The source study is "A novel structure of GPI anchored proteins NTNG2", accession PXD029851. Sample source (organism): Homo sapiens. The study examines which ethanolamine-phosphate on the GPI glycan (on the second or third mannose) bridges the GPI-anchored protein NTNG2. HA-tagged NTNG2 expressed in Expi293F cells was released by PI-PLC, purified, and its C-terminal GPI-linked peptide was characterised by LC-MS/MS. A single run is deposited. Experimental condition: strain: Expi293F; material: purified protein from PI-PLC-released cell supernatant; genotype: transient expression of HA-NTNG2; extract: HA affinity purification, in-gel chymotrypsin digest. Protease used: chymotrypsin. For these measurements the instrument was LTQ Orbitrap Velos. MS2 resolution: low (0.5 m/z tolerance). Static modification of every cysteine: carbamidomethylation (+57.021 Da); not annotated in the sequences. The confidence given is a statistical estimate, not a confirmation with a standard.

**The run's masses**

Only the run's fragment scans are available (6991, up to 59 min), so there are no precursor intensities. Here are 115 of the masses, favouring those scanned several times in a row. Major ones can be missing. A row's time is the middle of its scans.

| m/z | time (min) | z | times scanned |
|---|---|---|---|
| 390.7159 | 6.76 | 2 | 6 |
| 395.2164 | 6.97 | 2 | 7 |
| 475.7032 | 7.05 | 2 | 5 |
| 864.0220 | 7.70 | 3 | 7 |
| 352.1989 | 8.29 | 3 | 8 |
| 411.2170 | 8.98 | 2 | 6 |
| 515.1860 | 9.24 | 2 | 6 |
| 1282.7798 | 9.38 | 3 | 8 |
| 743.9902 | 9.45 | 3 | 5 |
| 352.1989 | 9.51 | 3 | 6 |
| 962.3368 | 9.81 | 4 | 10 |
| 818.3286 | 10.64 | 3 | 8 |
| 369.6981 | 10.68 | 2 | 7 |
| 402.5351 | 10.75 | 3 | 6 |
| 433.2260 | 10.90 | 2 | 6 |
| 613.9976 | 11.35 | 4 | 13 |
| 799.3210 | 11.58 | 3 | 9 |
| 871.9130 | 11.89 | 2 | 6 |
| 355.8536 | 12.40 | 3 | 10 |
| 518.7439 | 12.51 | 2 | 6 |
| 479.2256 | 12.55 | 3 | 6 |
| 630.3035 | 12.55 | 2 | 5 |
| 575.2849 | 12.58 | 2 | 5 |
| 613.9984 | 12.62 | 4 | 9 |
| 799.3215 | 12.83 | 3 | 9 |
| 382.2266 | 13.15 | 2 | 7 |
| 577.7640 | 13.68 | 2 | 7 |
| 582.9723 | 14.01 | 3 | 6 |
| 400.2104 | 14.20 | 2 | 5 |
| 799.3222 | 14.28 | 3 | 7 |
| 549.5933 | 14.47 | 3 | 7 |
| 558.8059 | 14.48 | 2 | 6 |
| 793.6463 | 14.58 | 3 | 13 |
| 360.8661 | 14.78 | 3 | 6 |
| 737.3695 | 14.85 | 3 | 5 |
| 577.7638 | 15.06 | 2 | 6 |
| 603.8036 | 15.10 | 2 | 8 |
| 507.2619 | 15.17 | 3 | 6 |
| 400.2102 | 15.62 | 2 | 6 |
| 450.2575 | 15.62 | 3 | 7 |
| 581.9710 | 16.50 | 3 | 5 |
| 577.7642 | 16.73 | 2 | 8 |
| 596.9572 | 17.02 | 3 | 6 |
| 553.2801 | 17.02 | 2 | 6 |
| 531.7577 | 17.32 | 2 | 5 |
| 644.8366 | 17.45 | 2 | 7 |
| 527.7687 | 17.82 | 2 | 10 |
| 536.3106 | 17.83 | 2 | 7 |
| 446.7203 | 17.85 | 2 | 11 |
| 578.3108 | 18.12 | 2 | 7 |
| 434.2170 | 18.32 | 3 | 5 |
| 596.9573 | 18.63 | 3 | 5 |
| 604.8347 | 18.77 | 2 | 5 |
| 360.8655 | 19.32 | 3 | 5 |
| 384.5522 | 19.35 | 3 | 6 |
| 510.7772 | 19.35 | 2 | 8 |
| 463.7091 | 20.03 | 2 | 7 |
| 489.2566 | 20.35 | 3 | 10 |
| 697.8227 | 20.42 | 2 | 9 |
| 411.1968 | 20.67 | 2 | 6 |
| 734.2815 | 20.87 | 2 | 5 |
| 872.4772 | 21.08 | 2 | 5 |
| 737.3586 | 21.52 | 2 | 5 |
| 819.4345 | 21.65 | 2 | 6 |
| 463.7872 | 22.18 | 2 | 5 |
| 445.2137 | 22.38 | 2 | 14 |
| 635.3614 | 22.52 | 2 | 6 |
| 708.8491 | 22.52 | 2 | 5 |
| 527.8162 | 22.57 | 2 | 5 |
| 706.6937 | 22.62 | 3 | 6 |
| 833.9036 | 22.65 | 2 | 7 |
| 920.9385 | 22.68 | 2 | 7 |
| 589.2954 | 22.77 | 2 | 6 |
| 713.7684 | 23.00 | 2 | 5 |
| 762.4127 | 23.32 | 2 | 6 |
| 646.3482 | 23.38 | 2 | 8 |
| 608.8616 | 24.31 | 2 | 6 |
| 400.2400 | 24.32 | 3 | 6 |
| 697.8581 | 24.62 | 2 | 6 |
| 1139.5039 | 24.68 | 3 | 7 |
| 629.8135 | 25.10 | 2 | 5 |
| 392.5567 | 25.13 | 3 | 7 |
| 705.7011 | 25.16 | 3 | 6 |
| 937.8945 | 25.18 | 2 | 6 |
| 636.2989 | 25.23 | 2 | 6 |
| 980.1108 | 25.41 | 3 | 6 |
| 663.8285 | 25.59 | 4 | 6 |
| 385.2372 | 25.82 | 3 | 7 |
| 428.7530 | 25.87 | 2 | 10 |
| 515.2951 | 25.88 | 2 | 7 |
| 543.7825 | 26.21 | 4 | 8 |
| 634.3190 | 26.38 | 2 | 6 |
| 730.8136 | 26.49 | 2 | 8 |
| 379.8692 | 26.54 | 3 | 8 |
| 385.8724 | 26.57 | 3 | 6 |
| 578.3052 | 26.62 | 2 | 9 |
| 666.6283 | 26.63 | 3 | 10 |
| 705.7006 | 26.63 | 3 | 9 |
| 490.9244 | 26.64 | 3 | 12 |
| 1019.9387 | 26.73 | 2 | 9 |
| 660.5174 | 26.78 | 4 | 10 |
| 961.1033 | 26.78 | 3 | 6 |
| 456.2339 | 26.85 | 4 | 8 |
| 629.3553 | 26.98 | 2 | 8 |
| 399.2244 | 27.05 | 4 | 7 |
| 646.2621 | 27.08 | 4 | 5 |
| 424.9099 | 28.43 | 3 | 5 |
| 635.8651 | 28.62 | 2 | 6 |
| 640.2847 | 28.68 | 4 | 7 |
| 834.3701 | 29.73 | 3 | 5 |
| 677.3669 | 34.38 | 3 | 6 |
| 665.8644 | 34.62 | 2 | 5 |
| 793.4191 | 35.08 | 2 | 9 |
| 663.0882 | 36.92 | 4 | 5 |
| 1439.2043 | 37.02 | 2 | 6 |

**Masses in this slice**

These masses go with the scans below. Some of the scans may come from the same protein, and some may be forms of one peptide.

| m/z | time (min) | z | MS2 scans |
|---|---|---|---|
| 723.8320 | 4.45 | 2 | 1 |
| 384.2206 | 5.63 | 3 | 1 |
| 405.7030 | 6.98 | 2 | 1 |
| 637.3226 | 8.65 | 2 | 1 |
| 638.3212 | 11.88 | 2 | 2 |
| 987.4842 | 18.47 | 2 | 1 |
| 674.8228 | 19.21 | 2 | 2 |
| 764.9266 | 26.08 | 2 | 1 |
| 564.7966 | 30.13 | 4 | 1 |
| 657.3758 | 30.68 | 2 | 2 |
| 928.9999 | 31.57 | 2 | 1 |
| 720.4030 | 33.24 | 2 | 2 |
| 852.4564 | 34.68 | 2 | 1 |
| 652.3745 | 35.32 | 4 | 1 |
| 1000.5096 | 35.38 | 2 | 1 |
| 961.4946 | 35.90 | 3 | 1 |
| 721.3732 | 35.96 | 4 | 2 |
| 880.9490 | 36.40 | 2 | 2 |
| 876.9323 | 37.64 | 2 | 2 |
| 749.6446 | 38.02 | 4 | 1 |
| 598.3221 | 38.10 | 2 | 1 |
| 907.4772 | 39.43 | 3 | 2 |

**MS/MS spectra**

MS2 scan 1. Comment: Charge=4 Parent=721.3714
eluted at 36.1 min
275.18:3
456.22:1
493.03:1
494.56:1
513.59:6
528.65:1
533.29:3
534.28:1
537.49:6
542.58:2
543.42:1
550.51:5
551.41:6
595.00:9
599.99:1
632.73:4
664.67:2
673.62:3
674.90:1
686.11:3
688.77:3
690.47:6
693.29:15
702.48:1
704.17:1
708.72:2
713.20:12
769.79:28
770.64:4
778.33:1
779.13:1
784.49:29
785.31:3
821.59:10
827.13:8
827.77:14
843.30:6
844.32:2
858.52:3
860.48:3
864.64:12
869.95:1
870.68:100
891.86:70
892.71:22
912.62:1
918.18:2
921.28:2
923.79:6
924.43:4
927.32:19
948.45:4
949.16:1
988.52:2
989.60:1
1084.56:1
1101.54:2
Peak identities: 275.18 [b2], 533.29 [b4], 534.28 [b4 isotope], 550.51 [y9 2+], 551.41 [b9 2+], 595.00 [y15 3+], 713.20 [b6-H2O or b12-H2O 2+], 784.49 [y20 3+], 860.48 [b7], 891.86 [y15 2+], 988.52 [b8], 989.60 [b8 isotope], 1101.54 [b9]
Best match: NCEEPTEKLPFPIIDDRNRELAIL
ID confidence: 99%
Other possibilities: -

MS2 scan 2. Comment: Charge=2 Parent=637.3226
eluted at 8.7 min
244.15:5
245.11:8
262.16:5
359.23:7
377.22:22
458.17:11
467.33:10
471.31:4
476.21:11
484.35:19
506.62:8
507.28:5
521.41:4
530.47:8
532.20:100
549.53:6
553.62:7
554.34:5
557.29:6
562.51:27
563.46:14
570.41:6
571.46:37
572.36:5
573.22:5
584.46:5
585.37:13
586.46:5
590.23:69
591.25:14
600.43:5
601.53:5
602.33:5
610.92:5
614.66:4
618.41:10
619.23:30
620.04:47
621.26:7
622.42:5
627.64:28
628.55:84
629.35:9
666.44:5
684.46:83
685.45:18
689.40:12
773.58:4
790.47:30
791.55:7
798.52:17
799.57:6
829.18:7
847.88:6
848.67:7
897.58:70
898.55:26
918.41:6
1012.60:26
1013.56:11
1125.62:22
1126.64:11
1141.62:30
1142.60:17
Peak identities: 244.15 [y2-H2O], 245.11 [y2-NH3], 262.16 [y2], 359.23 [y3-H2O], 377.22 [y3], 458.17 [y4-H2O], 467.33 [b4-NH3], 476.21 [y4], 484.35 [b4], 571.46 [b10 2+], 573.22 [y5-NH3], 585.37 [b5], 586.46 [b5 isotope], 590.23 [y5], 591.25 [y5 isotope], 628.55 [precursor-H2O 2+], 666.44 [b6-H2O], 684.46 [b6], 685.45 [b6 isotope], 689.40 [y6], 790.47 [y7], 791.55 [y7 isotope], 798.52 [b7], 799.57 [b7 isotope], 897.58 [b8], 898.55 [b8 isotope], 918.41 [y8], 1012.60 [b9], 1141.62 [b10], 1142.60 [b10 isotope]
Best match: KNLQTVNVDEN
ID confidence: 99%
Other possibilities: -

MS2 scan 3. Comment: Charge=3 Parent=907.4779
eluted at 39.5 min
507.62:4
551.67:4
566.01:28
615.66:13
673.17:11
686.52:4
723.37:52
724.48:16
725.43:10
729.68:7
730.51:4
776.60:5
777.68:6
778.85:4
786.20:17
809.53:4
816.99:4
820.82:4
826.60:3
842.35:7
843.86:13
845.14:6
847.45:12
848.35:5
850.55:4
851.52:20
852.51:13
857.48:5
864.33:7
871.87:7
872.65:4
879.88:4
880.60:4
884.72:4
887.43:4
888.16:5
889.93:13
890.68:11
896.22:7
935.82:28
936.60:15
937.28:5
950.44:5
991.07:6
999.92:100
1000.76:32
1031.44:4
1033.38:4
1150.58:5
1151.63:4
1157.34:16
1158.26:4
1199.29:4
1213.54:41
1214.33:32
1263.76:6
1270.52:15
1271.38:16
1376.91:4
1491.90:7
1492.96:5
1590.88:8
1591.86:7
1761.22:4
Peak identities: 566.01 [b11 2+], 615.66 [b12 2+], 673.17 [b13 2+], 723.37 [y6], 724.48 [y6 isotope], 729.68 [b14 2+], 786.20 [b15 2+], 843.86 [b16 2+], 847.45 [b8], 848.35 [b8 isotope], 851.52 [y7], 852.51 [y7 isotope], 935.82 [b18 2+], 999.92 [b19 2+], 1150.58 [y10], 1151.63 [y10 isotope], 1213.54 [b23 2+], 1263.76 [y11], 1270.52 [b24 2+], 1491.90 [y13], 1492.96 [y13 isotope], 1590.88 [y14], 1591.86 [y14 isotope]
Best match: KDKTISSSLAVVDLIDAIQPGCINY
ID confidence: 99%
Other possibilities: -

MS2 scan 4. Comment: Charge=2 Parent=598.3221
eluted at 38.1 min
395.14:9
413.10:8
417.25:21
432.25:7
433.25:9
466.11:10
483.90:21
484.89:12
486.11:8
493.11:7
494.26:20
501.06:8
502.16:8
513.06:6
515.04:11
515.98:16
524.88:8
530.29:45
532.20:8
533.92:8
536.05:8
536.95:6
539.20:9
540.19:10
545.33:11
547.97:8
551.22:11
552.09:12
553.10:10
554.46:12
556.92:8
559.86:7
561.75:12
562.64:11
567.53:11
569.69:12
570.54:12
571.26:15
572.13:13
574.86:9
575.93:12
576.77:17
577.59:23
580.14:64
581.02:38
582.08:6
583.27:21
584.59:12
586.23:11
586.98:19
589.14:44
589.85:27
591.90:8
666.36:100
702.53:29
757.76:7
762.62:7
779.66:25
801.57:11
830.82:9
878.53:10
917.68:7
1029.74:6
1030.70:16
Peak identities: 417.25 [b4], 494.26 [y5], 530.29 [b5], 551.22 [y6], 589.14 [precursor-H2O 2+], 666.36 [y7], 702.53 [b7], 878.53 [y9], 917.68 [b10], 1030.70 [b11]
Best match: GFIVIDGSGALF
ID confidence: 99%
Other possibilities: -

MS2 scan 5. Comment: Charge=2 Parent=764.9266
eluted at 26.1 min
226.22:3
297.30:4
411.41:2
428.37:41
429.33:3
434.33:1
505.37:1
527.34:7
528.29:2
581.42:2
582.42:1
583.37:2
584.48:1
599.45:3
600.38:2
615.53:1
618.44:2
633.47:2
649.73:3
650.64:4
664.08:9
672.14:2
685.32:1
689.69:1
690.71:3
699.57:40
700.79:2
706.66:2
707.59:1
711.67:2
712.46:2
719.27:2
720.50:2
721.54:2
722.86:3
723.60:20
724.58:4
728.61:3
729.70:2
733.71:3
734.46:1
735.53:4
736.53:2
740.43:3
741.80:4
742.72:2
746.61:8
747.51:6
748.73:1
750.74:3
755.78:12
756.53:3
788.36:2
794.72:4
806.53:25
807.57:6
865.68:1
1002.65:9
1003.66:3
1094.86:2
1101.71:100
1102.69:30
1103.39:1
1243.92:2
Peak identities: 411.41 [y4-NH3], 428.37 [y4], 429.33 [y4 isotope], 527.34 [y5], 528.29 [y5 isotope], 664.08 [b14 2+], 699.57 [b15 2+], 706.66 [y7-NH3], 723.60 [y7], 724.58 [y7 isotope], 735.53 [b8], 736.53 [b8 isotope], 755.78 [precursor-H2O 2+], 794.72 [y8], 806.53 [b9], 807.57 [b9 isotope], 1002.65 [b11], 1003.66 [b11 isotope], 1101.71 [b12], 1102.69 [b12 isotope]
Best match: DAIHVGAAAPVVPQAL
ID confidence: 99%
Other possibilities: -

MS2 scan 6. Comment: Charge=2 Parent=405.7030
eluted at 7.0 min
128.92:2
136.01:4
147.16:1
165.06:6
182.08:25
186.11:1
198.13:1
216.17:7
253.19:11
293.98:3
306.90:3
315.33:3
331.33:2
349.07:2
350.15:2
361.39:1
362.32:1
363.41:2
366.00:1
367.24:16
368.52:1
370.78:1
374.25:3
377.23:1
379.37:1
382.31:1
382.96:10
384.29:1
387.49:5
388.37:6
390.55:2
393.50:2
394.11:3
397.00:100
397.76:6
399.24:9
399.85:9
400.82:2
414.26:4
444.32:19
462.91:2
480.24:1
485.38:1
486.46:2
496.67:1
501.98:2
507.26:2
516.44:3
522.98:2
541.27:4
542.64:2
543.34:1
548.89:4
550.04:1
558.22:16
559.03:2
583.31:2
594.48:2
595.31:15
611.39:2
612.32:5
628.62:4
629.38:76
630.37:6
Peak identities: 136.01 [immonium Y], 165.06 [y1-NH3], 182.08 [y1], 216.17 [b2], 253.19 [y2], 367.24 [y3], 397.00 [precursor-H2O 2+], 444.32 [b4], 541.27 [b5-NH3], 558.22 [b5], 559.03 [b5 isotope], 595.31 [y5], 612.32 [b6-NH3], 629.38 [b6], 630.37 [b6 isotope]
Best match: SKDINAY
ID confidence: 99%
Other possibilities: -

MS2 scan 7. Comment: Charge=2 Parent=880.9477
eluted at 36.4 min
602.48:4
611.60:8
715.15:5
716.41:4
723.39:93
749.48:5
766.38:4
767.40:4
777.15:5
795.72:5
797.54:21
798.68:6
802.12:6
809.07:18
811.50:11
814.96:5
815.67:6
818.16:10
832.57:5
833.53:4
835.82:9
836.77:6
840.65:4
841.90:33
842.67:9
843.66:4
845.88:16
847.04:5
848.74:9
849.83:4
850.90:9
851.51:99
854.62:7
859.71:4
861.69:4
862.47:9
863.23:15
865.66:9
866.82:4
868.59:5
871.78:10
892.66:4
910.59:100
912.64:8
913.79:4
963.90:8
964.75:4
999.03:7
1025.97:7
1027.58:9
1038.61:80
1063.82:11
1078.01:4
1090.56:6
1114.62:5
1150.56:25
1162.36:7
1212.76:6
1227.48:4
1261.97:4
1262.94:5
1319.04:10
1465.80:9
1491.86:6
Compared with scan 3, this peptide measures about 959.53 Da lighter. Shared peaks include that scan's y6, y7, y10 and y13.
Peak identities: 723.39 [y6], 797.54 [b8], 798.68 [b8 isotope], 851.51 [y7], 871.78 [precursor-H2O 2+], 892.66 [b9-H2O], 910.59 [b9], 1038.61 [b10], 1150.56 [y10], 1465.80 [b14], 1491.86 [y13]
Best match: AVVDLIDAIQPGCINY
ID confidence: 90%
Other possibilities: -

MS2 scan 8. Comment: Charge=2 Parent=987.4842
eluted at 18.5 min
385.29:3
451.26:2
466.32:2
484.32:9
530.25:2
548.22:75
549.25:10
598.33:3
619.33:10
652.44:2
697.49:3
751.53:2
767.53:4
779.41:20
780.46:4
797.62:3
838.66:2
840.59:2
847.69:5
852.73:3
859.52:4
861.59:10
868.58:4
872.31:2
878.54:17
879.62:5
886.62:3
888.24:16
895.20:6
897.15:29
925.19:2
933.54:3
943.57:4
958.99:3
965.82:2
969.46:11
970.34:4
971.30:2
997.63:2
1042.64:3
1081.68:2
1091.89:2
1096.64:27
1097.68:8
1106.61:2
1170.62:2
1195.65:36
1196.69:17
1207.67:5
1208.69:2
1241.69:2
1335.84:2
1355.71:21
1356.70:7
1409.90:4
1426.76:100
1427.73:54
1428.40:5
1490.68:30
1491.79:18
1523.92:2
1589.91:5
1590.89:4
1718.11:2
Peak identities: 385.29 [b4], 451.26 [y4], 466.32 [b5-H2O], 484.32 [b5], 530.25 [y5-H2O], 548.22 [y5], 549.25 [y5 isotope], 619.33 [y6], 652.44 [b7], 767.53 [b8], 779.41 [y7], 780.46 [y7 isotope], 840.59 [a9], 859.52 [y16 2+], 861.59 [b17 2+], 868.58 [b9], 878.54 [y8], 879.62 [y8 isotope], 895.20 [y17 2+], 897.15 [b18 2+], 969.46 [a10], 997.63 [b10], 1096.64 [b11], 1097.68 [b11 isotope], 1106.61 [y10], 1195.65 [b12], 1196.69 [b12 isotope], 1207.67 [y11], 1208.69 [y11 isotope], 1355.71 [b13], 1356.70 [b13 isotope], 1426.76 [b14], 1427.73 [b14 isotope], 1490.68 [y14], 1491.79 [y14 isotope], 1523.92 [b15], 1589.91 [y15], 1590.89 [y15 isotope]
Best match: NAAKVPADTEVVCAPPTAY
ID confidence: 99%
Other possibilities: -

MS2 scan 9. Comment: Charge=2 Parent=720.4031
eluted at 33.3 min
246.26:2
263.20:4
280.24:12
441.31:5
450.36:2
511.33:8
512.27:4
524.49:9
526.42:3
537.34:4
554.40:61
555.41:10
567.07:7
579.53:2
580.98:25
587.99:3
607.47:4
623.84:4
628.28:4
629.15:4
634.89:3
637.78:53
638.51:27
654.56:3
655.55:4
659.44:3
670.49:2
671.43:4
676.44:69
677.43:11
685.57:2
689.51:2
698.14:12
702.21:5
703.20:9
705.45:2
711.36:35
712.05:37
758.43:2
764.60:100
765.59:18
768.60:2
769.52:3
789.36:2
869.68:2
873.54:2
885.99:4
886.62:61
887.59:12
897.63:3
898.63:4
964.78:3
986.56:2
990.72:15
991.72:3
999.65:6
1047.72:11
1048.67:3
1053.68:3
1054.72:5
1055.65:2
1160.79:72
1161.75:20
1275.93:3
Peak identities: 263.20 [y2-NH3], 280.24 [y2], 441.31 [b4], 450.36 [y4], 524.49 [b10 2+], 526.42 [a5], 537.34 [b5-NH3], 554.40 [b5], 555.41 [b5 isotope], 580.98 [b11 2+], 659.44 [y6-NH3], 676.44 [y6], 677.43 [y6 isotope], 711.36 [precursor-H2O 2+], 764.60 [b7], 765.59 [b7 isotope], 886.62 [y8], 887.59 [y8 isotope], 990.72 [b9], 991.72 [b9 isotope], 999.65 [y9], 1047.72 [b10], 1048.67 [b10 isotope], 1160.79 [b11], 1161.75 [b11 isotope]
Best match: RGVQIPLPEGINF
ID confidence: 99%
Other possibilities: -

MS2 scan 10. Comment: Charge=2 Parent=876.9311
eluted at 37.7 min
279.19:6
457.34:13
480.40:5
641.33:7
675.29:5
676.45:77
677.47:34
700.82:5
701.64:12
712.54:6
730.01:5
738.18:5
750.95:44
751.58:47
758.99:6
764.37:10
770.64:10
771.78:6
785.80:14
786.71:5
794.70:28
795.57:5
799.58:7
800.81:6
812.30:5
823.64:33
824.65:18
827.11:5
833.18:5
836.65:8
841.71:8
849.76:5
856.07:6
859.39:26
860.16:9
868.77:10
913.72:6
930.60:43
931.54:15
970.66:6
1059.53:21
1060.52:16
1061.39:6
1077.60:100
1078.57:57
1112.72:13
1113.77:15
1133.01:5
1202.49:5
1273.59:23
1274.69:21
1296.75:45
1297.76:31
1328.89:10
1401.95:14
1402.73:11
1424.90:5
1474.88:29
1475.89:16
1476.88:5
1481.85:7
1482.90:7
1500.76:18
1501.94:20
Peak identities: 457.34 [b5], 480.40 [y4], 676.45 [y6], 677.47 [y6 isotope], 823.64 [y7], 824.65 [y7 isotope], 930.60 [b9], 931.54 [b9 isotope], 970.66 [y8], 1059.53 [b10-H2O], 1060.52 [b10-H2O isotope], 1077.60 [b10], 1078.57 [b10 isotope], 1273.59 [b12], 1274.69 [b12 isotope], 1296.75 [y11], 1297.76 [y11 isotope], 1401.95 [b13], 1424.90 [y12], 1481.85 [y13], 1482.90 [b14-H2O], 1500.76 [b14], 1501.94 [b14 isotope]
Best match: SIAGQPNDFFPVQVSF
ID confidence: 99%
Other possibilities: -

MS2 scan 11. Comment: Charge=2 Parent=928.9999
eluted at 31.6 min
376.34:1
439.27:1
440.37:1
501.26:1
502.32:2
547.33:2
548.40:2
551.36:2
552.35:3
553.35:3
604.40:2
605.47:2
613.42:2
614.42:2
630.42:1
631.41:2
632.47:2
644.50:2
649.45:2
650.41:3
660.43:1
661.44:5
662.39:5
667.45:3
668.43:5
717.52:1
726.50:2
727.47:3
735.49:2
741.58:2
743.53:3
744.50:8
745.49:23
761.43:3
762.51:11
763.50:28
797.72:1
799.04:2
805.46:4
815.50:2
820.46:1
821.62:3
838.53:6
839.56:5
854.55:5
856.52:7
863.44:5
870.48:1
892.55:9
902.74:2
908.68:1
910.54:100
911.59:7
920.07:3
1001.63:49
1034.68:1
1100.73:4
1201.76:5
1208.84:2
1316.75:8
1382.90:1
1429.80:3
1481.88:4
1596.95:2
Peak identities: 631.41 [y6-H2O], 649.45 [y6], 805.46 [y7], 838.53 [b8-H2O], 856.52 [b8], 920.07 [precursor-H2O 2+], 1001.63 [y9], 1034.68 [b10-H2O], 1100.73 [y10], 1201.76 [y11], 1316.75 [y12], 1429.80 [y13], 1481.88 [b14], 1596.95 [b15]
Best match: LNSLLDTVPVRSSVDEL
ID confidence: 99%
Other possibilities: -

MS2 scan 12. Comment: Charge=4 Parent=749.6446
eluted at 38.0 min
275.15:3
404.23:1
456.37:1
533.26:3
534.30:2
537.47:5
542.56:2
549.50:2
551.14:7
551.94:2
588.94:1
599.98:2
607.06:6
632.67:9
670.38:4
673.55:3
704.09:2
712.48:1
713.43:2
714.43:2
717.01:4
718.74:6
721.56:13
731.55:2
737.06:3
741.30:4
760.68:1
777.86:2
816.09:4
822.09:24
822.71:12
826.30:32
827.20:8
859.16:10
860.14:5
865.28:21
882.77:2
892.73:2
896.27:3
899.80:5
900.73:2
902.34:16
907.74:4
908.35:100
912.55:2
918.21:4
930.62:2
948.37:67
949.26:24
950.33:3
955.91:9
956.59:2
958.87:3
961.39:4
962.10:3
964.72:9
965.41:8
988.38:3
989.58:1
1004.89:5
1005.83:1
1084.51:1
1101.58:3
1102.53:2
Against scan 1, this peptide measures about 113.09 Da heavier. The peaks in common include scan 1's b2, b4, b8 and b9. Shifted by that mass, divided by the ion's charge: scan 1's y9 2+ to 607.06 (y10 2+ here), y15 2+ to 948.37 (y16 2+ here), y15 3+ to 632.67 (y16 3+ here), y20 3+ to 822.09 (y21 3+ here).
Peak identities: 275.15 [b2], 533.26 [b4], 607.06 [y10 2+], 632.67 [y16 3+], 673.55 [b11 2+], 822.09 [y21 3+], 826.30 [y14 2+], 859.16 [y22-H2O 3+ or y22-NH3 3+], 865.28 [y22 3+], 892.73 [b15 2+], 899.80 [y15 2+], 948.37 [y16 2+], 988.38 [b8], 1101.58 [b9], 1102.53 [b9 isotope]
Best match: NCEEPTEKLPFPIIDDRNRELAILL
ID confidence: 99%
Other possibilities: -

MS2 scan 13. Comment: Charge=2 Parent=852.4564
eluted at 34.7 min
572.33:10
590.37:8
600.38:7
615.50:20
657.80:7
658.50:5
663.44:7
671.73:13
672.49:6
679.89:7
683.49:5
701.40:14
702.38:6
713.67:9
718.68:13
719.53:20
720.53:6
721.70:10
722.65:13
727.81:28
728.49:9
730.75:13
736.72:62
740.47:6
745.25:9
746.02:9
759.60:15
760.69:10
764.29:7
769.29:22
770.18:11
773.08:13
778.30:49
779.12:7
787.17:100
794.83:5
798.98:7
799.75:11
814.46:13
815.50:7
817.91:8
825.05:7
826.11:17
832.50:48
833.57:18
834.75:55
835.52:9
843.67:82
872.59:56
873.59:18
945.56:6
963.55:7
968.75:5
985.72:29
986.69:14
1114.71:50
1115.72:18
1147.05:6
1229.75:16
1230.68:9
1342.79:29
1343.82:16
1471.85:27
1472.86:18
Peak identities: 572.33 [y5-H2O], 590.37 [y5], 615.50 [b11 2+], 701.40 [y6-H2O], 719.53 [y6], 720.53 [y6 isotope], 736.72 [b13 2+ or y13-H2O 2+], 759.60 [b7], 787.17 [b14 2+ or y14-H2O 2+], 832.50 [y7], 833.57 [y7 isotope], 843.67 [precursor-H2O 2+], 872.59 [b8], 873.59 [b8 isotope], 945.56 [y8], 968.75 [b9-NH3], 985.72 [b9], 986.69 [b9 isotope], 1114.71 [b10], 1115.72 [b10 isotope], 1229.75 [b11], 1230.68 [b11 isotope], 1342.79 [b12], 1343.82 [b12 isotope], 1471.85 [b13]
Best match: ITTKNSNILEDLETL
ID confidence: 99%
Other possibilities: -

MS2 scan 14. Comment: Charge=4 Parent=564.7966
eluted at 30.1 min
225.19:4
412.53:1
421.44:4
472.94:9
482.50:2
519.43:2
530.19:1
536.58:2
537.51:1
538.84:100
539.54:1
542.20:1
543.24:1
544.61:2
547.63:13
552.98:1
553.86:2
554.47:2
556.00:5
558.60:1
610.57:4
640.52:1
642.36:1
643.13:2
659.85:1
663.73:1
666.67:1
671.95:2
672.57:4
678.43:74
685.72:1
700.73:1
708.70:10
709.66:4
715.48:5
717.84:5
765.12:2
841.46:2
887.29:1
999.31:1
Peak identities: 225.19 [b2], 421.44 [b7 2+], 472.94 [y13 3+], 519.43 [b9 2+], 610.57 [y11 2+], 678.43 [y18 3+], 708.70 [y13 2+], 765.12 [b13 2+]
Best match: SHPRDFTPVCTTELGRAAKL
ID confidence: 99%
Other possibilities: -

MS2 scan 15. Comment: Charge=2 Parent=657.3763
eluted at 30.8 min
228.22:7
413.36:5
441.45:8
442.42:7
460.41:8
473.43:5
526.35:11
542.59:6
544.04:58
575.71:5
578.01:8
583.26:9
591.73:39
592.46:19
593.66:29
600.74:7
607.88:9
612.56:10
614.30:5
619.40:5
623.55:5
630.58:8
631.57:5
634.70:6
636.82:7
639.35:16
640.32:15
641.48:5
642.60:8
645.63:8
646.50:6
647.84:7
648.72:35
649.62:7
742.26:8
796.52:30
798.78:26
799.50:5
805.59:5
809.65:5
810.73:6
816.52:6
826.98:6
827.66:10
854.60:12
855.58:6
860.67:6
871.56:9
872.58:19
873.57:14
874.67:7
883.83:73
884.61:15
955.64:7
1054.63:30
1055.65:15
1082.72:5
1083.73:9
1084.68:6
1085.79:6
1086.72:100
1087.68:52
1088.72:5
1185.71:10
Peak identities: 228.22 [b2], 460.41 [y4], 544.04 [y9 2+], 591.73 [b10 2+], 593.66 [y10 2+], 648.72 [precursor-H2O 2+], 854.60 [b7], 855.58 [b7 isotope], 860.67 [y7], 955.64 [b8], 1054.63 [b9], 1055.65 [b9 isotope], 1086.72 [y9], 1087.68 [y9 isotope], 1185.71 [y10]
Best match: KVPEWVDTVKL
ID confidence: 99%
Other possibilities: -

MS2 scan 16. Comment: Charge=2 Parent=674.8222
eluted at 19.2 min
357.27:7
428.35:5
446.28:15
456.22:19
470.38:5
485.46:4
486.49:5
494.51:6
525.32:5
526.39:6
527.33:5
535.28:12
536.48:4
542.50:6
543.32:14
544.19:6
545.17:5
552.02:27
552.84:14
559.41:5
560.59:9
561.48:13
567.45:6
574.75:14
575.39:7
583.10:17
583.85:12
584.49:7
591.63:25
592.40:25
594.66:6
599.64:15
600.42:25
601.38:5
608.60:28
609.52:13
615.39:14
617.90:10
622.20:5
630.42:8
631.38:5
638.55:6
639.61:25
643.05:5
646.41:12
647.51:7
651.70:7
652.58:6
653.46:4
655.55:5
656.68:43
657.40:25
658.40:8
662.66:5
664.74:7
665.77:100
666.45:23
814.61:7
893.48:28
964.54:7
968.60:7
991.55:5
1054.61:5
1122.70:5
Peak identities: 357.27 [a4], 428.35 [a5], 456.22 [b5], 525.32 [a6], 535.28 [y5], 665.77 [precursor-H2O 2+], 814.61 [b8], 893.48 [y8], 964.54 [y9]
Best match: LGDVAPNFEANTT
ID confidence: 45%
Other possibilities: -

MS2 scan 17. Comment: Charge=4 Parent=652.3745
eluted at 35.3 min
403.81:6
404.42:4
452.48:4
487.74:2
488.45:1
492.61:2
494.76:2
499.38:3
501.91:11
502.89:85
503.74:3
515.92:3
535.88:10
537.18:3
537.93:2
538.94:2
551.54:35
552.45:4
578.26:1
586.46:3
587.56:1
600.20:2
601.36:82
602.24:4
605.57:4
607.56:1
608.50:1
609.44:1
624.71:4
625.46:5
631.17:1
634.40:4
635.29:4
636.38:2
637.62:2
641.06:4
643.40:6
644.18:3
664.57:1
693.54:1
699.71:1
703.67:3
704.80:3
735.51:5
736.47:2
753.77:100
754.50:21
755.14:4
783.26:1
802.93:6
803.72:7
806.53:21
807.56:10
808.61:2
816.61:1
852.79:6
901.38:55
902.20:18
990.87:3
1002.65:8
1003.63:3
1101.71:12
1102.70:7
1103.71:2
Relative to scan 5, the neutral mass is about 1077.63 Da heavier. Shared peaks include that scan's b8, b9, b11 and b12.
Peak identities: 403.81 [b9 2+], 499.38 [y5], 501.91 [b11 2+], 502.89 [y14 3+], 535.88 [y15 3+], 551.54 [b12 2+], 601.36 [y17 3+], 735.51 [b8], 736.47 [b8 isotope], 753.77 [y14 2+], 806.53 [b9], 807.56 [b9 isotope], 852.79 [y16 2+], 901.38 [y17 2+], 1002.65 [b11], 1003.63 [b11 isotope], 1101.71 [b12], 1102.70 [b12 isotope]
Best match: DAIHVGAAAPVVPQALIDQLKPGGRL
ID confidence: 99%
Other possibilities: -

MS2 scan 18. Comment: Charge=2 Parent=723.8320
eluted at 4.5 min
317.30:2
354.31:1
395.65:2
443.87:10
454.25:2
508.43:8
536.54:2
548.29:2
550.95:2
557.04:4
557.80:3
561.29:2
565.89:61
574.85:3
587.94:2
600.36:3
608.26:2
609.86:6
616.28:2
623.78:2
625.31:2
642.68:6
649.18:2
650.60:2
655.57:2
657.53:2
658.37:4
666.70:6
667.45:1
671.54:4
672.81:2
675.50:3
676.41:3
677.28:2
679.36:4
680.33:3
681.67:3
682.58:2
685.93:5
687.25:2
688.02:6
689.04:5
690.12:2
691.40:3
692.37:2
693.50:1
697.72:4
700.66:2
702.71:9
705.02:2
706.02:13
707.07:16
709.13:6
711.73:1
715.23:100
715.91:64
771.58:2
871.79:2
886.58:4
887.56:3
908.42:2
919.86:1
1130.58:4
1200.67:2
Peak identities: 317.30 [y3], 443.87 [b7 2+], 565.89 [b9 2+], 658.37 [y6-H2O], 676.41 [y6], 677.28 [y6 isotope], 715.23 [precursor-H2O 2+], 886.58 [b7], 1130.58 [b9]
Best match: SRKRNEDEDSPN
ID confidence: 99%
Other possibilities: -

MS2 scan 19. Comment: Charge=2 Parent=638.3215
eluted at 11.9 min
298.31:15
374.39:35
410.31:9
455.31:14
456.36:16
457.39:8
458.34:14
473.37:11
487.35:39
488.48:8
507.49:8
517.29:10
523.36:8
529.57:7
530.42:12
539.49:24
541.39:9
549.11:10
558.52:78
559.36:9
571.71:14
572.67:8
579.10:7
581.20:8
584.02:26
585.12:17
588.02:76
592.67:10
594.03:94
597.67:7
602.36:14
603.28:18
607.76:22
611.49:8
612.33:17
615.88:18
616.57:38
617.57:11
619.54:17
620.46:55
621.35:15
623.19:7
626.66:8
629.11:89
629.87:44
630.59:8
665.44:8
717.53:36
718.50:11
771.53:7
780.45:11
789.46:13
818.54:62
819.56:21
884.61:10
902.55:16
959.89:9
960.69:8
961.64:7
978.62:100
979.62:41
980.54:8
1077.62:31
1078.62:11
Peak identities: 298.31 [b3], 374.39 [y4], 458.34 [b4], 487.35 [y5], 488.48 [y5 isotope], 539.49 [y10 2+], 541.39 [b5-H2O], 558.52 [b10 2+], 559.36 [b5], 579.10 [y11-H2O 2+], 588.02 [y11 2+], 594.03 [b11 2+], 616.57 [y6], 617.57 [y6 isotope], 629.11 [precursor-H2O 2+], 717.53 [y7], 718.50 [y7 isotope], 771.53 [b7-H2O], 789.46 [b7], 818.54 [y8], 819.56 [y8 isotope], 884.61 [b8-H2O], 902.55 [b8], 978.62 [y9], 979.62 [y9 isotope], 1077.62 [y10], 1078.62 [y10 isotope]
Best match: TPVCTTELGRAA
ID confidence: 99%
Other possibilities: -

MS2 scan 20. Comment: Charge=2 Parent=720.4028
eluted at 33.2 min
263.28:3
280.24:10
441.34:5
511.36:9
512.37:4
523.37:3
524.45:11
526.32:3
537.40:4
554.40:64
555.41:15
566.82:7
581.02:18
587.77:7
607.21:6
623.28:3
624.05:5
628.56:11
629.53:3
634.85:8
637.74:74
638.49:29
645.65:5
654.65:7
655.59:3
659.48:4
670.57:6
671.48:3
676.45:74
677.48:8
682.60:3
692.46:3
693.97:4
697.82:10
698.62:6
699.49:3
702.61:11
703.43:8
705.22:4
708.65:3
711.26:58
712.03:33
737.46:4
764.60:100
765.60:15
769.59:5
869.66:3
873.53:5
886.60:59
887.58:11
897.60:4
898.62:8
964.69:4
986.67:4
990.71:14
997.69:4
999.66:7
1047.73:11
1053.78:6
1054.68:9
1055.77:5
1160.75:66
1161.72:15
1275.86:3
Same precursor as scan 9 and at about the same time. Shared peaks include that scan's b10, b10 2+, b11, b11 2+, y2, y6, y8 and y9.
Peak identities: 263.28 [y2-NH3], 280.24 [y2], 441.34 [b4], 524.45 [b10 2+], 537.40 [b5-NH3], 554.40 [b5], 555.41 [b5 isotope], 581.02 [b11 2+], 659.48 [y6-NH3], 676.45 [y6], 677.48 [y6 isotope], 711.26 [precursor-H2O 2+], 764.60 [b7], 765.60 [b7 isotope], 886.60 [y8], 887.58 [y8 isotope], 990.71 [b9], 999.66 [y9], 1047.73 [b10], 1160.75 [b11], 1161.72 [b11 isotope]
Best match: RGVQIPLPEGINF
ID confidence: 99%
Other possibilities: -

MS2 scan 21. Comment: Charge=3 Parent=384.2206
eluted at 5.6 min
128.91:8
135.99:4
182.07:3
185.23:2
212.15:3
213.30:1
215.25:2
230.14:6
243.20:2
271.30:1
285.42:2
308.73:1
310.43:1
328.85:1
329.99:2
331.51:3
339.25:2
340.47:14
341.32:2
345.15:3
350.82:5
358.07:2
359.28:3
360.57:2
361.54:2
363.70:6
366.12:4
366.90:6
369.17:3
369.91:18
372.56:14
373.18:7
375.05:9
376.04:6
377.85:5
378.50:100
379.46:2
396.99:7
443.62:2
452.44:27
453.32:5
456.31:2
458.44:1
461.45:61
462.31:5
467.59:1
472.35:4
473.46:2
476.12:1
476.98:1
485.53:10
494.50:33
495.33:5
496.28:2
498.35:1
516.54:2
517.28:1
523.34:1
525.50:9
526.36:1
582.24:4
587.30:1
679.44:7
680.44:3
Peak identities: 135.99 [immonium Y], 182.07 [y1], 212.15 [b2-H2O], 230.14 [b2], 340.47 [y6 2+], 359.28 [b3], 378.50 [precursor-H2O 3+], 396.99 [y7 2+], 452.44 [y8-H2O 2+], 461.45 [y8 2+], 472.35 [b4], 485.53 [b9 2+], 525.50 [y9 2+], 582.24 [y5], 679.44 [y6], 680.44 [y6 isotope]
Best match: TKELPSGKKY
ID confidence: 99%
Other possibilities: -

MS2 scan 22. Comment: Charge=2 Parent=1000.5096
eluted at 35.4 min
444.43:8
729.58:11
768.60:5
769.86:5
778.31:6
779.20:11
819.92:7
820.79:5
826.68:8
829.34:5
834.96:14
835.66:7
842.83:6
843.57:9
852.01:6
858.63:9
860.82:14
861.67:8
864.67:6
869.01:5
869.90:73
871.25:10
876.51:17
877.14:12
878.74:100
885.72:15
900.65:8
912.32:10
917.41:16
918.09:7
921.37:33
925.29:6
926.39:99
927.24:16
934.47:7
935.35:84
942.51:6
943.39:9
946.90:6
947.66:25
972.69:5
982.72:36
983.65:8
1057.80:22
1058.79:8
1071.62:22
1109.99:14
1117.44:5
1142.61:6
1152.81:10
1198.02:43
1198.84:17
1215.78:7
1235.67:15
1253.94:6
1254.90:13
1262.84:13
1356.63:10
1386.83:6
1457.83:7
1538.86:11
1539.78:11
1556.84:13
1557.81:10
Peak identities: 444.43 [y4], 729.58 [y7 or y13 2+], 858.63 [y8], 878.74 [b16 2+], 900.65 [y16 2+], 935.35 [b17 2+], 1142.61 [b10], 1215.78 [y11], 1386.83 [b12], 1556.84 [b14], 1557.81 [b14 isotope]
Best match: TVDLNNQEEVEDAVKAIL
ID confidence: 99%
Other possibilities: -

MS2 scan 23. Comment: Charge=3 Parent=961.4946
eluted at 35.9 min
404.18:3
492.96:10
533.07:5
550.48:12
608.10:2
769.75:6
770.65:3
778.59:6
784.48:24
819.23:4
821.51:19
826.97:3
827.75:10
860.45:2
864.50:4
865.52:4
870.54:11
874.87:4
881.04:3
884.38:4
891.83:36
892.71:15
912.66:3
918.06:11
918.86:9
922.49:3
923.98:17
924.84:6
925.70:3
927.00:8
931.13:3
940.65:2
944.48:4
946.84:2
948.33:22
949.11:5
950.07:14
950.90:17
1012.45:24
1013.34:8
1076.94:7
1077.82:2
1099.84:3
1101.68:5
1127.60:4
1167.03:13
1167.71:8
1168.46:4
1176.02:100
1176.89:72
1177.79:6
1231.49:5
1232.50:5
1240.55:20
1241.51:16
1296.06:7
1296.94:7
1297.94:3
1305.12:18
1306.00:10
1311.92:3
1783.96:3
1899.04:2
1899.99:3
Same neutral mass as scan 1, in a different charge state and at about the same time. The peaks in common include scan 1's b4, b7, b9, y9 2+, y15 2+ and y20 3+.
Peak identities: 404.18 [b3], 492.96 [y8 2+], 533.07 [b4], 550.48 [y9 2+], 608.10 [y10 2+], 784.48 [y20 3+], 821.51 [y21-H2O 3+ or y21-NH3 3+], 860.45 [b7], 870.54 [y22 3+], 891.83 [y15 2+], 918.06 [b23 3+ or y23-NH3 3+], 948.33 [y16 2+], 950.07 [b16 2+], 1012.45 [y17 2+], 1101.68 [b9], 1167.03 [y20-H2O 2+ or y20-NH3 2+], 1176.02 [y20 2+], 1240.55 [y21 2+], 1305.12 [y22 2+], 1783.96 [b15], 1899.04 [b16], 1899.99 [b16 isotope]
Best match: NCEEPTEKLPFPIIDDRNRELAIL
ID confidence: 99%
Other possibilities: -

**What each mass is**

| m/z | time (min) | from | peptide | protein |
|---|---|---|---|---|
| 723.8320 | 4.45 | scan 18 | SRKRNEDEDSPN | RPL31 |
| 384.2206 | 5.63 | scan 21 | TKELPSGKKY | PRDX6 |
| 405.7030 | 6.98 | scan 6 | SKDINAY | PRDX6 |
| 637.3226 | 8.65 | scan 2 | KNLQTVNVDEN | RPL31 |
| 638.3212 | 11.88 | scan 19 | TPVCTTELGRAA | PRDX6 |
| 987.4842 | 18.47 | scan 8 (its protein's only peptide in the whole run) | NAAKVPADTEVVCAPPTAY | TPI1 (rests on one peptide) |
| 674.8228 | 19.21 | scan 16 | LGDVAPNFEANTT (only a guess) | PRDX6, if the peptide is right |
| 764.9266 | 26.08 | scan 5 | DAIHVGAAAPVVPQAL | PCMT1 |
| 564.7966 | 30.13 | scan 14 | SHPRDFTPVCTTELGRAAKL | PRDX6 |
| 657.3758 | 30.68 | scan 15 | KVPEWVDTVKL | RPS19 |
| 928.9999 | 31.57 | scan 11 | LNSLLDTVPVRSSVDEL | PLTP |
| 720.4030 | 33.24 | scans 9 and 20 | RGVQIPLPEGINF | PLTP |
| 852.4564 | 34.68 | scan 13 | ITTKNSNILEDLETL | ARCN1 |
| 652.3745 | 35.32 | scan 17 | DAIHVGAAAPVVPQALIDQLKPGGRL | PCMT1 |
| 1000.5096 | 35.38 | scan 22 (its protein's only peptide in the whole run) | TVDLNNQEEVEDAVKAIL | MGAT5 (rests on one peptide) |
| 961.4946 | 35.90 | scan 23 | NCEEPTEKLPFPIIDDRNRELAIL | PRDX6 |
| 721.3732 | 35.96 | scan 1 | NCEEPTEKLPFPIIDDRNRELAIL | PRDX6 |
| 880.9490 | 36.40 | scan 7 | AVVDLIDAIQPGCINY | PLS3 |
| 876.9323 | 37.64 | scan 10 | SIAGQPNDFFPVQVSF | ARCN1 |
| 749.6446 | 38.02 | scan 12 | NCEEPTEKLPFPIIDDRNRELAILL | PRDX6 |
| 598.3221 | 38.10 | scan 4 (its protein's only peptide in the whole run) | GFIVIDGSGALF | ETF1 (rests on one peptide) |
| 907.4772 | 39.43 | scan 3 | KDKTISSSLAVVDLIDAIQPGCINY | PLS3 |

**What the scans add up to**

- Scans 1, 6, 12, 14, 19, 21 and 23: 6 peptides of Peroxiredoxin-6 (PRDX6, P30041). These scans cover residues 38-57, 83-114 and 208-217 of its 224 residues. Scan 16 may belong here too.
- Scans 2 and 18: 2 peptides of Large ribosomal subunit protein eL31 (RPL31, P62899). These scans cover residues 89-100 and 115-125 of its 125 residues.
- Scans 3 and 7: 2 peptides of Plastin-3 (PLS3, P13797). These scans cover residues 545-569 of its 630 residues.
- Scans 5 and 17: 2 peptides of Protein-L-isoaspartate(D-aspartate) O-methyltransferase (PCMT1, P22061). These scans cover residues 154-179 of its 227 residues.
- Scans 9, 11 and 20: 2 peptides of Phospholipid transfer protein (PLTP, P55058). These scans cover residues 196-212 and 432-444 of its 493 residues.
- Scans 10 and 13: 2 peptides of Coatomer subunit delta (ARCN1, P48444). These scans cover residues 69-83 and 457-472 of its 511 residues.